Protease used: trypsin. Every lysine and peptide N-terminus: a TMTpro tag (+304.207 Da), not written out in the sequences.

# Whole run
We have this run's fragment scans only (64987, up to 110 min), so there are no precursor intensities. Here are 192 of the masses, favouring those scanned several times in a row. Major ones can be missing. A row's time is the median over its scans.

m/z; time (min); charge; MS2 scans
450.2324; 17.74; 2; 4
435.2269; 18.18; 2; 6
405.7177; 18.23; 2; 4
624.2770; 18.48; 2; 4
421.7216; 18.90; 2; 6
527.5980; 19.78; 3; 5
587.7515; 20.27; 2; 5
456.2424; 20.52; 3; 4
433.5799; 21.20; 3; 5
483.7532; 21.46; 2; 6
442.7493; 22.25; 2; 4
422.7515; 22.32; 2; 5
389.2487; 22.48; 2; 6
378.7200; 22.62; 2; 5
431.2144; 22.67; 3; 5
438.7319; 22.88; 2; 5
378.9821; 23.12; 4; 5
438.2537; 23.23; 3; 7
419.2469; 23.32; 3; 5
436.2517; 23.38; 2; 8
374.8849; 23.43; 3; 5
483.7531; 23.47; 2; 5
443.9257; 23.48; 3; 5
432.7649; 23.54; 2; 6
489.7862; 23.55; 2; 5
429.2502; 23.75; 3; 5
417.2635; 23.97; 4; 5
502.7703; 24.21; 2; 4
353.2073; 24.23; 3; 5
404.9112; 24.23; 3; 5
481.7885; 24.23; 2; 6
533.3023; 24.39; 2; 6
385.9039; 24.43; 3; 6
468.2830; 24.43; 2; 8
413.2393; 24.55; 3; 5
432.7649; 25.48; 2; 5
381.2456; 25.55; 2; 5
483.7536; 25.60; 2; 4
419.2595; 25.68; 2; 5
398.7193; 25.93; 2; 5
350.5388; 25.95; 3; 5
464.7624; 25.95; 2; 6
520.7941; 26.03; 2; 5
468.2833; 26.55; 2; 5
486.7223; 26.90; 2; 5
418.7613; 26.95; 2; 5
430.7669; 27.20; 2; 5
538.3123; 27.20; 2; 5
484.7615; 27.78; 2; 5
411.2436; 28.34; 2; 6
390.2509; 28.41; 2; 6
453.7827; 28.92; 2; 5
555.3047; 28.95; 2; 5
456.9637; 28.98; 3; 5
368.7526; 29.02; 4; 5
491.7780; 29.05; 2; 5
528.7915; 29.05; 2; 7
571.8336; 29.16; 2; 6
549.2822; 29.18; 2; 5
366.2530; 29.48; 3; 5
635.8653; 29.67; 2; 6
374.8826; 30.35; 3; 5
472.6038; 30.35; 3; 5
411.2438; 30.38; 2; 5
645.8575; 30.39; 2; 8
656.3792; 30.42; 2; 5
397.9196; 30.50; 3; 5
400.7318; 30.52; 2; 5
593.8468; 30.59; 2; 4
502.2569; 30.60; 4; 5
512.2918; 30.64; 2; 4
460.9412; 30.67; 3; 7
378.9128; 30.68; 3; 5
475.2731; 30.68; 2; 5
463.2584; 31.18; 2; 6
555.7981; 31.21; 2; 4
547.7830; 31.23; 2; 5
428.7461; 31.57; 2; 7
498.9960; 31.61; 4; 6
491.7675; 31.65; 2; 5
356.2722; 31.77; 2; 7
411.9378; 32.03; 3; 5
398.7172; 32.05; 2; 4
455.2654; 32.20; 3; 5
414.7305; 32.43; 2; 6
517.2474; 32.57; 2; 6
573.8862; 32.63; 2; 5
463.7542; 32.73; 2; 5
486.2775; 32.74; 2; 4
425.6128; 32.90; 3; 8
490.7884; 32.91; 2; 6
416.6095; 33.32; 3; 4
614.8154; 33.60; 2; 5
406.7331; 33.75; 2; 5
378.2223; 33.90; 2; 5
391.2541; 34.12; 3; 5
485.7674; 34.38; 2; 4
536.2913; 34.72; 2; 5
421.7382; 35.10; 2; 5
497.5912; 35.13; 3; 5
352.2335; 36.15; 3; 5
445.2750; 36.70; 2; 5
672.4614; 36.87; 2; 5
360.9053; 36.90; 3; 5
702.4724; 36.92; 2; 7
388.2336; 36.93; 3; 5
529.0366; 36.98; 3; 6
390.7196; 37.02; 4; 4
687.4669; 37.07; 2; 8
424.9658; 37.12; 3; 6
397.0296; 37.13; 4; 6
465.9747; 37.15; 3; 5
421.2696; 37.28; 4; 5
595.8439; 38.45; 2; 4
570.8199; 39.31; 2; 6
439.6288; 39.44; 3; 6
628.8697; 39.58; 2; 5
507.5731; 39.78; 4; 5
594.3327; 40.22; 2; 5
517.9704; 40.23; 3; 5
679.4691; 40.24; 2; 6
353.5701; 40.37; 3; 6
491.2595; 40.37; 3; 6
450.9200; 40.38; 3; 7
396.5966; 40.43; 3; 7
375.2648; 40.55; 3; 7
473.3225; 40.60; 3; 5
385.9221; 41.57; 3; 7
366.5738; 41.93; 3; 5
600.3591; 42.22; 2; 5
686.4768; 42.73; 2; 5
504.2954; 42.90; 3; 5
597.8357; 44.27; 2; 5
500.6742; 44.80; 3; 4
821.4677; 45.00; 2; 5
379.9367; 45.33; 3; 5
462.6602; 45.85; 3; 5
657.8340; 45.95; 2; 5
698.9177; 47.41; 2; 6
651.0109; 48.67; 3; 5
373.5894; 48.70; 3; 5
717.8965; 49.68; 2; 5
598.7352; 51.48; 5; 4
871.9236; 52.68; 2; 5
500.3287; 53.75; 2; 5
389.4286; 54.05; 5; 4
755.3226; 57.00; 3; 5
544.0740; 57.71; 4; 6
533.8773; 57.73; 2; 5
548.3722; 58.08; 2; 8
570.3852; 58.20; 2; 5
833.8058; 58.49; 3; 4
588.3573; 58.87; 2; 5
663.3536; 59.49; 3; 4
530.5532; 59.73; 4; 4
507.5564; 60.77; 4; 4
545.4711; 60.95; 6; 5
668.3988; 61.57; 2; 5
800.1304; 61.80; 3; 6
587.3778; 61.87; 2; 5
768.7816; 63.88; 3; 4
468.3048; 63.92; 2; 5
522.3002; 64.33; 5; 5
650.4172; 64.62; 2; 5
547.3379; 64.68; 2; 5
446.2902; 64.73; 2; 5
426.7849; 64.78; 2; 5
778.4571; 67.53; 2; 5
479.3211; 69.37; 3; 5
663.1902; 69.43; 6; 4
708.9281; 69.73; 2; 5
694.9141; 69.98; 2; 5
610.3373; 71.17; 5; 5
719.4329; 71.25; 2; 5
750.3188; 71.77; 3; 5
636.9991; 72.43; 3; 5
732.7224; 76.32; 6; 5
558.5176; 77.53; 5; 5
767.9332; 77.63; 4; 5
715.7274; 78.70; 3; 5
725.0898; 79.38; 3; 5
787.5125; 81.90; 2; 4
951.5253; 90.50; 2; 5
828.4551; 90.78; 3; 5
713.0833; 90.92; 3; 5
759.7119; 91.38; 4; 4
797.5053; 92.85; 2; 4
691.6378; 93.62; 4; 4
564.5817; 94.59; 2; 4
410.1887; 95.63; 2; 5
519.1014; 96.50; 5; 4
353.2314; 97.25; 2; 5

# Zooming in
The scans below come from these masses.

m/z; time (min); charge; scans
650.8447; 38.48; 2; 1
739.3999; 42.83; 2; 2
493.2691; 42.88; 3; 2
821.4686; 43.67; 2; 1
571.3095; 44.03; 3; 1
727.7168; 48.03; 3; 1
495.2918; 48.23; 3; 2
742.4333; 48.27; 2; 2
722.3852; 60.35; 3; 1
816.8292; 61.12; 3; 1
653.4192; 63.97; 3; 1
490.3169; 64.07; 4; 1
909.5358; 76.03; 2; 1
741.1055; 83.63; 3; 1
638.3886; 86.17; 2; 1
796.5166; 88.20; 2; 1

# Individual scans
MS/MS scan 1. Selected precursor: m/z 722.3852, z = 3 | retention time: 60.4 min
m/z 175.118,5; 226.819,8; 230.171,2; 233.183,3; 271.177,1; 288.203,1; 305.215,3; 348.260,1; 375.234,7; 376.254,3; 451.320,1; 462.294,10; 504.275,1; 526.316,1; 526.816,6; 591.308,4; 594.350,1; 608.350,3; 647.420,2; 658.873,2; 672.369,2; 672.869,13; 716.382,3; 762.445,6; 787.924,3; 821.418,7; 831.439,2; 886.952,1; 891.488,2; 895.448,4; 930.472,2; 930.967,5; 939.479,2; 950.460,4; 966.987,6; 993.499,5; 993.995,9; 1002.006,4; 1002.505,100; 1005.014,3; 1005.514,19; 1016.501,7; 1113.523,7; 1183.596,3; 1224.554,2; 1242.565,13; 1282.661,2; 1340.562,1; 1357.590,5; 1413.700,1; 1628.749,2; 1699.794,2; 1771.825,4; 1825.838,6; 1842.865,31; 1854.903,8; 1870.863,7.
ID: AKDEYEVMSESIR (very strong)
Matched peaks:
y1	175.118
y2	288.203
y3	375.234
y4	504.275
y5	591.308
y7	821.418
y8	950.460
y9	1113.523
y10	1242.565
y11	1357.590
y12(2+)	895.448
b1	376.254
b3(2+)	462.294
b4(2+)	526.816
b5(2+)	608.350
b6(2+)	672.869
b8(2+)	787.924
b9(2+)	831.439
b11(2+)	939.479
y2-17	271.177
y10-18	1224.554
y11-17	1340.562
b10-18(2+)	886.952
b11-18(2+)	930.472
b11-17(2+)	930.967
a1	348.260
prec-18(3+)	716.382
cleaved tag	305.215

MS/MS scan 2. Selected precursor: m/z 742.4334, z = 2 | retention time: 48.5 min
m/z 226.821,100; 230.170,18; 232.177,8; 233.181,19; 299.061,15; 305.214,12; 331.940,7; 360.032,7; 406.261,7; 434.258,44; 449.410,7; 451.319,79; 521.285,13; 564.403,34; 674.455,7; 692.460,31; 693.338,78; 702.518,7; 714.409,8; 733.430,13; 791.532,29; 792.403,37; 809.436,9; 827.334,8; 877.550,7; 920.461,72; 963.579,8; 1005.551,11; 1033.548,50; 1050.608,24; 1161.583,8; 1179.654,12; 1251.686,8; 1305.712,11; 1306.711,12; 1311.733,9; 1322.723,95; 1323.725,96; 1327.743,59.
ID: ESGDVQIK (very strong)
Matched peaks:
y1	451.319
y2	564.403
y3	692.460
y4	791.532
y6	963.579
y7	1050.608
b1	434.258
b2	521.285
b4	693.338
b5	792.403
b6	920.461
b7	1033.548
a1	406.261
a7	1005.551
prec-18(2+)	733.430
cleaved tag	305.214

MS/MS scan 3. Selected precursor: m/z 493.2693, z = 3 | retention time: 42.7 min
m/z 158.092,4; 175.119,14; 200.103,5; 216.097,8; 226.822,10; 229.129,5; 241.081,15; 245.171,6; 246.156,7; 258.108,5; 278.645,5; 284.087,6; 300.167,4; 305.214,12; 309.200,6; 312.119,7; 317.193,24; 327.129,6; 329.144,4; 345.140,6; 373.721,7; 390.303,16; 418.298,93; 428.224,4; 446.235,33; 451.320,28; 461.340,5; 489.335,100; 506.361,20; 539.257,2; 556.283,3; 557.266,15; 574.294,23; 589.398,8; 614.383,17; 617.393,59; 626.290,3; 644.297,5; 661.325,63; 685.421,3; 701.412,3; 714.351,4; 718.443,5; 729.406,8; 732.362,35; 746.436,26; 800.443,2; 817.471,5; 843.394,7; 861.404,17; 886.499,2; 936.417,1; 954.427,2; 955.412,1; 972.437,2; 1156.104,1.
ID: LAQEASQEAAR (very strong)
Matched peaks:
y1	175.119
y2	246.156
y3	317.193
y4	446.235
y5	574.294
y6	661.325
y7	732.362
y8	861.404
b1	418.298
b2	489.335
b3	617.393
b4	746.436
b5	817.471
y1-17	158.092
y2-17	229.129
y3-17	300.167
y4-18	428.224
y5-18	556.283
y5-17	557.266
y5-18(2+)	278.645
y6-17	644.297
y7-18	714.351
y8-18	843.394
y9-17	972.437
b4-17	729.406
b5-17	800.443
b6-18	886.499
a1	390.303
a2	461.340
a3	589.398
a4	718.443
AQ internal	200.103
SQ internal	216.097
QE internal	258.108
SQE-18 internal	327.129
AQE internal	329.144
SQE internal	345.140
cleaved tag	305.214

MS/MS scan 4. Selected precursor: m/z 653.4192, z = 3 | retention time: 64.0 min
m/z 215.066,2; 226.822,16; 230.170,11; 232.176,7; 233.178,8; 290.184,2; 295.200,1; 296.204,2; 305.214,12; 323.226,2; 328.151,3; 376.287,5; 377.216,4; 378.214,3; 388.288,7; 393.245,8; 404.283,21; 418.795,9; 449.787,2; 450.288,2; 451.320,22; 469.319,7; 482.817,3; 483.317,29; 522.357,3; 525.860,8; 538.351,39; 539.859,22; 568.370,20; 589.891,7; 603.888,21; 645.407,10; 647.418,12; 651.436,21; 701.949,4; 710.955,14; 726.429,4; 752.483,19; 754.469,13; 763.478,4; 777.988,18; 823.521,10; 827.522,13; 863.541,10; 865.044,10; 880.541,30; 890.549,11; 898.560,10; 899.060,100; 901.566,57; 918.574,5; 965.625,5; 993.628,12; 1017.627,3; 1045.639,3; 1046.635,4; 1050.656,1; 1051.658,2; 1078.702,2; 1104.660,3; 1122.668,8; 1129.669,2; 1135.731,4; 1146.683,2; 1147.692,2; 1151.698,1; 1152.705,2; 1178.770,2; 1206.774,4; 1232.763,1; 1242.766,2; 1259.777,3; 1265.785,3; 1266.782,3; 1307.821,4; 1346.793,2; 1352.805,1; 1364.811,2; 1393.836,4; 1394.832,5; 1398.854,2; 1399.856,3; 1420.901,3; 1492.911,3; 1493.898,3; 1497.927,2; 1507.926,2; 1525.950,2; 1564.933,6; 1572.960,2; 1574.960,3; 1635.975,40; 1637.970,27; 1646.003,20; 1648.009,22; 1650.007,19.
ID: VKELGATLSK (weak) / VKEIGATLSK (weak)
I/L variants: identical fragment masses.
Matched peaks (first sequence):
y1	451.320
y2	538.351
y3	651.436
y4	752.483
y5	823.521
y6	880.541
y7	993.628
y8	1122.668
y9(2+)	777.988
b1	404.283
b2(2+)	418.795
b3	965.625
b3(2+)	483.317
b4	1078.702
b4(2+)	539.859
b5	1135.731
b5(2+)	568.370
b6	1206.774
b6(2+)	603.888
b7	1307.821
b8	1420.901
b8(2+)	710.955
b9	1507.926
b9(2+)	754.469
y8-18	1104.660
b7-18(2+)	645.407
b8-18(2+)	701.949
a1	376.287
a6	1178.770
prec-18(3+)	647.418
cleaved tag	305.214

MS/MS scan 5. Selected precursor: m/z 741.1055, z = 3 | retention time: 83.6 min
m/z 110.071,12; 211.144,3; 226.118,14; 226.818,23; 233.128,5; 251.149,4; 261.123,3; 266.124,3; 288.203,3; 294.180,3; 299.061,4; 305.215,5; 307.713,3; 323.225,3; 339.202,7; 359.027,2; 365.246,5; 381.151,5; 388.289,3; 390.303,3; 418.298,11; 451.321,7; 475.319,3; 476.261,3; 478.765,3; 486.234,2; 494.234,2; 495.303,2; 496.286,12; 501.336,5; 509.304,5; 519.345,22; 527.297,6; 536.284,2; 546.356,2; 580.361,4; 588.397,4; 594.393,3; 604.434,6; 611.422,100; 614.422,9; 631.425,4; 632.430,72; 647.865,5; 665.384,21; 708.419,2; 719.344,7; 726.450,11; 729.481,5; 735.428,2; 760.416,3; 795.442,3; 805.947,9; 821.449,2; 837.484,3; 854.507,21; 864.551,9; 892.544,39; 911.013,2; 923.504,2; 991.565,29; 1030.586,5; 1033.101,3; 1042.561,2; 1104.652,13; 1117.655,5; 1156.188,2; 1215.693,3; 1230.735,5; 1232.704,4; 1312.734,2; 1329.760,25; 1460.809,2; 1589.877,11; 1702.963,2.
ID: LTLPYPQLHQDPLIIR (very strong)
Matched peaks:
y2	288.203
y5	611.422
y6	726.450
y7	854.507
y8	991.565
y8(2+)	496.286
y9	1104.652
y10	1232.704
y11	1329.760
y11(2+)	665.384
y13	1589.877
y13(2+)	795.442
y14	1702.963
b1	418.298
b2	519.345
b3	632.430
b4	729.481
b5	892.544
b7	1117.655
b8	1230.735
b11(2+)	805.947
b13(2+)	911.013
y5-17	594.393
y7-17	837.484
y10-17	1215.693
y11-17	1312.734
b2-18	501.336
b3-18	614.422
a1	390.303
a3	604.434
a5	864.551
prec-17(3+)	735.428
LP internal	211.144
PQ internal	226.118
PY-28 internal	233.128
LH internal	251.149
PY internal	261.123
HQ internal	266.124
PQL internal	339.202
HQD internal	381.151
PQLH internal	476.261
PYPQ internal	486.234
LHQD internal	494.234
PQLHQD internal	719.344
imm(H)	110.071
cleaved tag	305.215

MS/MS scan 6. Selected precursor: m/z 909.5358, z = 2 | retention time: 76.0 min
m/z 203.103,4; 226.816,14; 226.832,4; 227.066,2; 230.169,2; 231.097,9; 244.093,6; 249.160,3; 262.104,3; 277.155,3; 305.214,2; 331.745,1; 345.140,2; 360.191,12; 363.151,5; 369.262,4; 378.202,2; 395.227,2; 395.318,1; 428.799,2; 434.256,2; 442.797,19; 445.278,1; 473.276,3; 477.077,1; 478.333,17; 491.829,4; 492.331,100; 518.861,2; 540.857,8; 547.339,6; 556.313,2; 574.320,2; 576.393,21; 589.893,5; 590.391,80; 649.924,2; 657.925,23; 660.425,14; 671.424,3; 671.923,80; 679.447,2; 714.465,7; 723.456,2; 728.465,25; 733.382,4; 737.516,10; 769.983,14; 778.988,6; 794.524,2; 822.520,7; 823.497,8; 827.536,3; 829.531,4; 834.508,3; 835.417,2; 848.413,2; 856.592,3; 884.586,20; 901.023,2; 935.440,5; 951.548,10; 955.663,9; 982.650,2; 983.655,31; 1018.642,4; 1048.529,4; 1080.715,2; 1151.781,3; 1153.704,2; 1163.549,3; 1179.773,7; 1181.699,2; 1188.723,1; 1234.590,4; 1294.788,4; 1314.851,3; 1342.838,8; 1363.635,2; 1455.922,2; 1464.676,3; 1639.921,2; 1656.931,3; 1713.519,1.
ID: KFVPVYITEN (very strong)
Matched peaks:
y2	262.104
y3	363.151
y7	835.417
b1	737.516
b2	884.586
b3	983.655
b4	1080.715
b5	1179.773
b5(2+)	590.391
b6	1342.838
b6(2+)	671.923
b7	1455.922
b7(2+)	728.465
b8(2+)	778.988
y2-18	244.093
y3-18	345.140
b8-18(2+)	769.983
b9-18(2+)	834.508
a2	856.592
a3	955.663
a5	1151.781
a6	1314.851
prec-17(2+)	901.023
TE-28 internal	203.103
TE internal	231.097
YI-28 internal	249.160
YI internal	277.155
PVY internal	360.191
YIT internal	378.202
PVYI internal	473.276
PVYIT internal	574.320
cleaved tag	305.214

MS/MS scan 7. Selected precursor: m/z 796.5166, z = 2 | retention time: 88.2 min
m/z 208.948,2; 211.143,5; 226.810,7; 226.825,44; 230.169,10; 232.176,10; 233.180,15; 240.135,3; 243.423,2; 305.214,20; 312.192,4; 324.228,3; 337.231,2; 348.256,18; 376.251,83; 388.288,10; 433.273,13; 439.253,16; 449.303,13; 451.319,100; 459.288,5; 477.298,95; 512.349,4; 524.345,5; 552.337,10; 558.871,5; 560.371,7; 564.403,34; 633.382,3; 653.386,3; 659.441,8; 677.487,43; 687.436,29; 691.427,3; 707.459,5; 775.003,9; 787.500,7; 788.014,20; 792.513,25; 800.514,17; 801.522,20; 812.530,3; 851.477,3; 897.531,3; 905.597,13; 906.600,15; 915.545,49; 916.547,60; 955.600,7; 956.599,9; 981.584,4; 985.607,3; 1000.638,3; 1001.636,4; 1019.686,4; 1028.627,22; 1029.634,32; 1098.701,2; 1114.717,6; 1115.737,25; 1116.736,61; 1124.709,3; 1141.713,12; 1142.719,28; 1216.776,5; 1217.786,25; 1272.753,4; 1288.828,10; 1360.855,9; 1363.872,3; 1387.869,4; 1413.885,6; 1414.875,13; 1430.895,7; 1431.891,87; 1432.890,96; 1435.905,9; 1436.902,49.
ID: ATPLLDLIK (very strong)
Matched peaks:
y1	451.319
y2	564.403
y3	677.487
y4	792.513
y5	905.597
y7	1115.737
y8	1216.776
b1	376.251
b2	477.298
b4	687.436
b5	800.514
b6	915.545
b7	1028.627
b8	1141.713
y7-17	1098.701
b2-18	459.288
b6-18	897.531
a1	348.256
a2	449.303
a4	659.441
a7	1000.638
PL internal	211.143
TPL internal	312.192
PLL internal	324.228
PLLD internal	439.253
PLLDL internal	552.337
cleaved tag	305.214

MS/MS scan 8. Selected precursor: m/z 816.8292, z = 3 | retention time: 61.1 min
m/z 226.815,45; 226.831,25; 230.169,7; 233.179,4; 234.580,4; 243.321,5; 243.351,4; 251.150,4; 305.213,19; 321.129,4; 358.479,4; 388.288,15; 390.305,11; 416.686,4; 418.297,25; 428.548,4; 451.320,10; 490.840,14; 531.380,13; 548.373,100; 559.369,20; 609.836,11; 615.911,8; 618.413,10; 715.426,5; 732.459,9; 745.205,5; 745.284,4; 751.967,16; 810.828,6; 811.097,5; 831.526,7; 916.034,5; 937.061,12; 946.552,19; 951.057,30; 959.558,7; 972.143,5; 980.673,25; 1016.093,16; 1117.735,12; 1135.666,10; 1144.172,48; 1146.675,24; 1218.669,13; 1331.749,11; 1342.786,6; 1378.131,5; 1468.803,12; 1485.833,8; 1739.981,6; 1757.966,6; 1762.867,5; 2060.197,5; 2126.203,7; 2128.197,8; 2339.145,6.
ID: ILSGGVDSNALHKPK (very strong)
Matched peaks:
y1	451.320
y2	548.373
y3	980.673
y3(2+)	490.840
y4	1117.735
y4(2+)	559.369
y5(2+)	615.911
y8(2+)	751.967
y12(2+)	916.034
y13(2+)	959.558
y14(2+)	1016.093
b1	418.297
b2	531.380
b3	618.413
b5	732.459
b6	831.526
b7	946.552
b10	1218.669
b11	1331.749
b12	1468.803
b13(2+)	951.057
a1	390.305
prec-18(3+)	810.828
LH internal	251.150
cleaved tag	305.213

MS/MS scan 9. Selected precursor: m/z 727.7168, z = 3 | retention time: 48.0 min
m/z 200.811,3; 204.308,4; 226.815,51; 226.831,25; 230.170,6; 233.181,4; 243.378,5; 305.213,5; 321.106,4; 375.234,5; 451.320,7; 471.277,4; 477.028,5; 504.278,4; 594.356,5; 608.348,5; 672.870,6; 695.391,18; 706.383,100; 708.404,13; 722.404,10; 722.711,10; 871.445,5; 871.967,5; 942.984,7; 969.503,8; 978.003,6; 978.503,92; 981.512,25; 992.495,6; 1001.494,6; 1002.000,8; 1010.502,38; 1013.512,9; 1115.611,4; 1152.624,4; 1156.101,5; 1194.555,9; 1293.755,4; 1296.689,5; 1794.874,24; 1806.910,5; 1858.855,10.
Compared with scan 1, this peptide measures about 15.99 Da heavier. Recurring here: scan 1's b5(2+), b6(2+), y3 and y4.
ID: AKDEYEVM(+15.99)SESIR (strong)
Matched peaks:
y3	375.234
y4	504.278
b5(2+)	608.348
b6(2+)	672.870
b7(2+)	722.404
b10	1806.910
prec-64(3+)	706.383
cleaved tag	305.213

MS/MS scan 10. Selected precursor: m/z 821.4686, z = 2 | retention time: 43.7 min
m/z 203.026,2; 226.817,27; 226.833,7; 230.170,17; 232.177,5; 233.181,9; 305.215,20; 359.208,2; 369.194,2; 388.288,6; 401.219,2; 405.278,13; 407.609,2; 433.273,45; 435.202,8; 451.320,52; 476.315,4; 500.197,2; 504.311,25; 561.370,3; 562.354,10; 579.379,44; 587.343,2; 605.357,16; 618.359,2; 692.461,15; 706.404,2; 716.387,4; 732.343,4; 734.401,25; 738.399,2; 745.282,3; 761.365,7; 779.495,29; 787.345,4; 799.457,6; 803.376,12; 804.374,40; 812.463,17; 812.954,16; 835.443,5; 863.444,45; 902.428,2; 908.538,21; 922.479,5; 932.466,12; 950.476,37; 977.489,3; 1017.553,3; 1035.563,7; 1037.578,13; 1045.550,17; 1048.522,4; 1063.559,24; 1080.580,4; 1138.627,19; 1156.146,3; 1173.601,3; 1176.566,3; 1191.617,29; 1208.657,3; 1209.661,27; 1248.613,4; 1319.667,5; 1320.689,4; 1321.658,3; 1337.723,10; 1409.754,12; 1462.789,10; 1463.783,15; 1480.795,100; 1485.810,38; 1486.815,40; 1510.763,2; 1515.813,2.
ID: QATEESIQK (very strong)
Matched peaks:
y1	451.320
y2	579.379
y3	692.461
y4	779.495
y5	908.538
y6	1037.578
y7	1138.627
y8	1209.661
b1	433.273
b2	504.311
b3	605.357
b4	734.401
b5	863.444
b6	950.476
b7	1063.559
b8	1191.617
y2-18	561.370
y2-17	562.354
b3-18	587.343
b4-18	716.387
b6-18	932.466
b7-18	1045.550
b8-18	1173.601
a1	405.278
a2	476.315
a4	706.404
a5	835.443
a6	922.479
a7	1035.563
prec-18(2+)	812.463
prec-17(2+)	812.954
cleaved tag	305.215

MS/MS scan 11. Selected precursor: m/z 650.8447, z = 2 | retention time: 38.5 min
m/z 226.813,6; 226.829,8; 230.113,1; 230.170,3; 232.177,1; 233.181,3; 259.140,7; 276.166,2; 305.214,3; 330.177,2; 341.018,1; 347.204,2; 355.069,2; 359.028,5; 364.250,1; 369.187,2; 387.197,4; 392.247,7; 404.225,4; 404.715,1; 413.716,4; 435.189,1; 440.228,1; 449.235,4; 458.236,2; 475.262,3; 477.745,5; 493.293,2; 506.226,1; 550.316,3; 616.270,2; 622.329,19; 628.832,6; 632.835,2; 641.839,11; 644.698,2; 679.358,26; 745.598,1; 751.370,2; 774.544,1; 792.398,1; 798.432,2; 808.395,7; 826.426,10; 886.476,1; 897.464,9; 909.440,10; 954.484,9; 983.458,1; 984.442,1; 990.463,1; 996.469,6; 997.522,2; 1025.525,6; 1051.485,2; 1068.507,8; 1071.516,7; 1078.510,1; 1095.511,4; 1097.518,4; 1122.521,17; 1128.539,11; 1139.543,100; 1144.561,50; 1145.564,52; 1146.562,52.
ID: STGEFAGATR (very strong)
Matched peaks:
y2	276.166
y3	347.204
y4	404.225
y5	475.262
y6	622.329
y7	751.370
y8	808.395
y9	909.440
b1	392.247
b2	493.293
b3	550.316
b4	679.358
b5	826.426
b6	897.464
b7	954.484
b8	1025.525
y2-17	259.140
y3-17	330.177
y4-17	387.197
y5-17	458.236
a1	364.250
a5	798.432
a8	997.522
prec-18(2+)	641.839
GAT internal	230.113
TGEF internal	435.189
cleaved tag	305.214

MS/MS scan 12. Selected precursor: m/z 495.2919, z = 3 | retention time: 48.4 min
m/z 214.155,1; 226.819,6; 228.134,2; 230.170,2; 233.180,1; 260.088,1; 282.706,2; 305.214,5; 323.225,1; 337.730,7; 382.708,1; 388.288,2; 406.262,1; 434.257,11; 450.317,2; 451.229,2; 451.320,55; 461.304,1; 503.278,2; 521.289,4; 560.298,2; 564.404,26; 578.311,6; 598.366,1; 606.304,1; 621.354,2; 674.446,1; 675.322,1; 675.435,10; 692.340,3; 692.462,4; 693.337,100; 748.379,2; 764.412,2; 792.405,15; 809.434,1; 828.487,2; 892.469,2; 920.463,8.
The same neutral mass as scan 2, in a different charge state and at about the same time. The peaks in common include scan 2's b1, b2, b4, b5, b6, y1, y2 and y3.
ID: ESGDVQIK (very strong)
Matched peaks:
y1	451.320
y2	564.404
y2(2+)	282.706
y3	692.462
b1	434.257
b2	521.289
b3	578.311
b4	693.337
b5	792.405
b6	920.463
y3-17	675.435
b2-18	503.278
b3-18	560.298
b4-18	675.322
a1	406.262
a5	764.412
a6	892.469
VQ internal	228.134
SGD internal	260.088
cleaved tag	305.214

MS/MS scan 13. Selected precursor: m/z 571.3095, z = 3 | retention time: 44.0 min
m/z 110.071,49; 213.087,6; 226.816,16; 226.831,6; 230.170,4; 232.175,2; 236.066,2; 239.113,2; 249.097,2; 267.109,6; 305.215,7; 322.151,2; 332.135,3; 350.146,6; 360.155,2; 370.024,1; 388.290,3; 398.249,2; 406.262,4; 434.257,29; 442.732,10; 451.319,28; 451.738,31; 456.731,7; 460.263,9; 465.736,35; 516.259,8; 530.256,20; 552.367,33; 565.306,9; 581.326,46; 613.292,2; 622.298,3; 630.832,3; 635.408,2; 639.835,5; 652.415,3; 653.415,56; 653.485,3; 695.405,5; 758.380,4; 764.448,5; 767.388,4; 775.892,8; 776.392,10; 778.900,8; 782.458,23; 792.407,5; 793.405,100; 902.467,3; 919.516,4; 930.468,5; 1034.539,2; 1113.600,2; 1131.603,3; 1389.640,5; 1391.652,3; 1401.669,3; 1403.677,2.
ID: EFPDHETTK (very strong)
Matched peaks:
y1	451.319
y2	552.367
y3	653.415
y4	782.458
y5	919.516
y5(2+)	460.263
y6	1034.539
y7	1131.603
y8(2+)	639.835
b1	434.257
b2	581.326
b4	793.405
b5	930.468
b5(2+)	465.736
b6(2+)	530.256
y3-18	635.408
y4-18	764.448
y8-18(2+)	630.832
b5-18(2+)	456.731
b8-18(2+)	622.298
a1	406.262
a5	902.467
prec-18(3+)	565.306
PD internal	213.087
HE-28 internal	239.113
HE-18 internal	249.097
HE internal	267.109
PDH internal	350.146
FPD internal	360.155
imm(H)	110.071
cleaved tag	305.215

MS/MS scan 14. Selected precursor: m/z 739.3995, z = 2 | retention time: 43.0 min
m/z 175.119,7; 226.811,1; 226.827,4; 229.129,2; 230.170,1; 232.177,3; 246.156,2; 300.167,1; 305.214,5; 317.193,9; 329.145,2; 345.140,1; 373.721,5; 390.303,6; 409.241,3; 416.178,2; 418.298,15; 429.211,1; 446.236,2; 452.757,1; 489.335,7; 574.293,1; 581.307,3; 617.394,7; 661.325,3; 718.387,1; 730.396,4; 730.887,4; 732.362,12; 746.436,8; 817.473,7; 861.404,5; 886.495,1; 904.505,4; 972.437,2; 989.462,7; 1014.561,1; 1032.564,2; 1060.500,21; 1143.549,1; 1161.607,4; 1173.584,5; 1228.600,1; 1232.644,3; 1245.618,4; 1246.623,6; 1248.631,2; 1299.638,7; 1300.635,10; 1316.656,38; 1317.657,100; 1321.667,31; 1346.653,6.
The same neutral mass as scan 3, in a different charge state and at about the same time. Shared peaks include that scan's y1, y2, y3, y4, y5, y6, y7 and y8.
ID: LAQEASQEAAR (very strong)
Matched peaks:
y1	175.119
y2	246.156
y3	317.193
y4	446.236
y5	574.293
y6	661.325
y7	732.362
y8	861.404
y9	989.462
y10	1060.500
b1	418.298
b2	489.335
b3	617.394
b4	746.436
b5	817.473
b6	904.505
b7	1032.564
b8	1161.607
b9	1232.644
y2-17	229.129
y3-17	300.167
y4-17	429.211
y9-17	972.437
b6-18	886.495
b7-18	1014.561
a1	390.303
prec-18(2+)	730.396
prec-17(2+)	730.887
AQE internal	329.145
SQE internal	345.140
QEAS internal	416.178
cleaved tag	305.214

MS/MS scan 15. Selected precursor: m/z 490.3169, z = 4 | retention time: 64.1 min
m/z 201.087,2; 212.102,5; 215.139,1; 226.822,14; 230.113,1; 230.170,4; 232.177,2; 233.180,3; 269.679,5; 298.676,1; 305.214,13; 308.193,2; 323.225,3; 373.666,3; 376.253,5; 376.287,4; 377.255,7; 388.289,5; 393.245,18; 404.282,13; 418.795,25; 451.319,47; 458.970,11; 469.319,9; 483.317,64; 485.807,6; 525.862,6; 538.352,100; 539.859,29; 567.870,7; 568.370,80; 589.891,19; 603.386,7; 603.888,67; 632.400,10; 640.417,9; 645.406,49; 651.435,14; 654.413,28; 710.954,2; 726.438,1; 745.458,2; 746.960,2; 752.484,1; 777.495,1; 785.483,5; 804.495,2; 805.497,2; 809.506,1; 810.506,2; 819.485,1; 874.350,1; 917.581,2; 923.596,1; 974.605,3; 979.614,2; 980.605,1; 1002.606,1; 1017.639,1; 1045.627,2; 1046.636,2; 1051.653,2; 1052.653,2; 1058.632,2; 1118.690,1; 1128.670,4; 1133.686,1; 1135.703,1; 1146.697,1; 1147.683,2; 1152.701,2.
ID: VKELGATLSK (weak) / VKEIGATLSK (weak)
I/L variants: identical fragment masses.
Matched peaks (first sequence):
y1	451.319
y2	538.352
y2(2+)	269.679
y3	651.435
y4	752.484
b1	404.282
b2(2+)	418.795
b3(2+)	483.317
b4(2+)	539.859
b5(2+)	568.370
b6(2+)	603.888
b7(2+)	654.413
b8(2+)	710.954
b7-18(2+)	645.406
b9-18(2+)	745.458
a1	376.287
GAT-18 internal	212.102
TL internal	215.139
GAT internal	230.113
cleaved tag	305.214

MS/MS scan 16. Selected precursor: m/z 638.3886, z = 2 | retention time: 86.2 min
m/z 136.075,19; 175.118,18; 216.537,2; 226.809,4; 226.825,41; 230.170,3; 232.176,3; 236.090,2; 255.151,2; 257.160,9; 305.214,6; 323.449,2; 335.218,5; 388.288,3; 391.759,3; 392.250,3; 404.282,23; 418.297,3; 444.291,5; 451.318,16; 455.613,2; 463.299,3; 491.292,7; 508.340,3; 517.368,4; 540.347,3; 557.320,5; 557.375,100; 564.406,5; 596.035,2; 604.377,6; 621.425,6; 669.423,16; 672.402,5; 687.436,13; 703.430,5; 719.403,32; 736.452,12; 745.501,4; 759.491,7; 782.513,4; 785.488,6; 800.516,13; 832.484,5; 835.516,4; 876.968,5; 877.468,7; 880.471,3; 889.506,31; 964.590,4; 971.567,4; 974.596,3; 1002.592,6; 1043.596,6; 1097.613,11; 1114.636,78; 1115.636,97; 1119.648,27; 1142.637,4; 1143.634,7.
ID: WLDLGIVR (very strong)
Matched peaks:
y1	175.118
y4	444.291
y5	557.375
y6	672.402
y7	785.488
b1	491.292
b2	604.377
b3	719.403
b4	832.484
b5	889.506
b6	1002.592
y2-17	257.160
y5-17	540.347
a1	463.299
a6	974.596
cleaved tag	305.214

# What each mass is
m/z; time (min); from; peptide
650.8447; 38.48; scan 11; STGEFAGATR
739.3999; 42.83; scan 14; LAQEASQEAAR
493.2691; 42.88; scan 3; LAQEASQEAAR
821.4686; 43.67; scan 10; QATEESIQK
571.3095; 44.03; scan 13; EFPDHETTK
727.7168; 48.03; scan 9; AKDEYEVM(+15.99)SESIR
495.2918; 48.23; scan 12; ESGDVQIK
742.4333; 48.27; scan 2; ESGDVQIK
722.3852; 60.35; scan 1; AKDEYEVMSESIR
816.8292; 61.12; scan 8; ILSGGVDSNALHKPK
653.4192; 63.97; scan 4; VKELGATLSK (I or L uncertain)
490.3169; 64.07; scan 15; VKELGATLSK (I or L uncertain)
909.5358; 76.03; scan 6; KFVPVYITEN
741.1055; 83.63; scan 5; LTLPYPQLHQDPLIIR
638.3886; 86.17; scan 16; WLDLGIVR
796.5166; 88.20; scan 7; ATPLLDLIK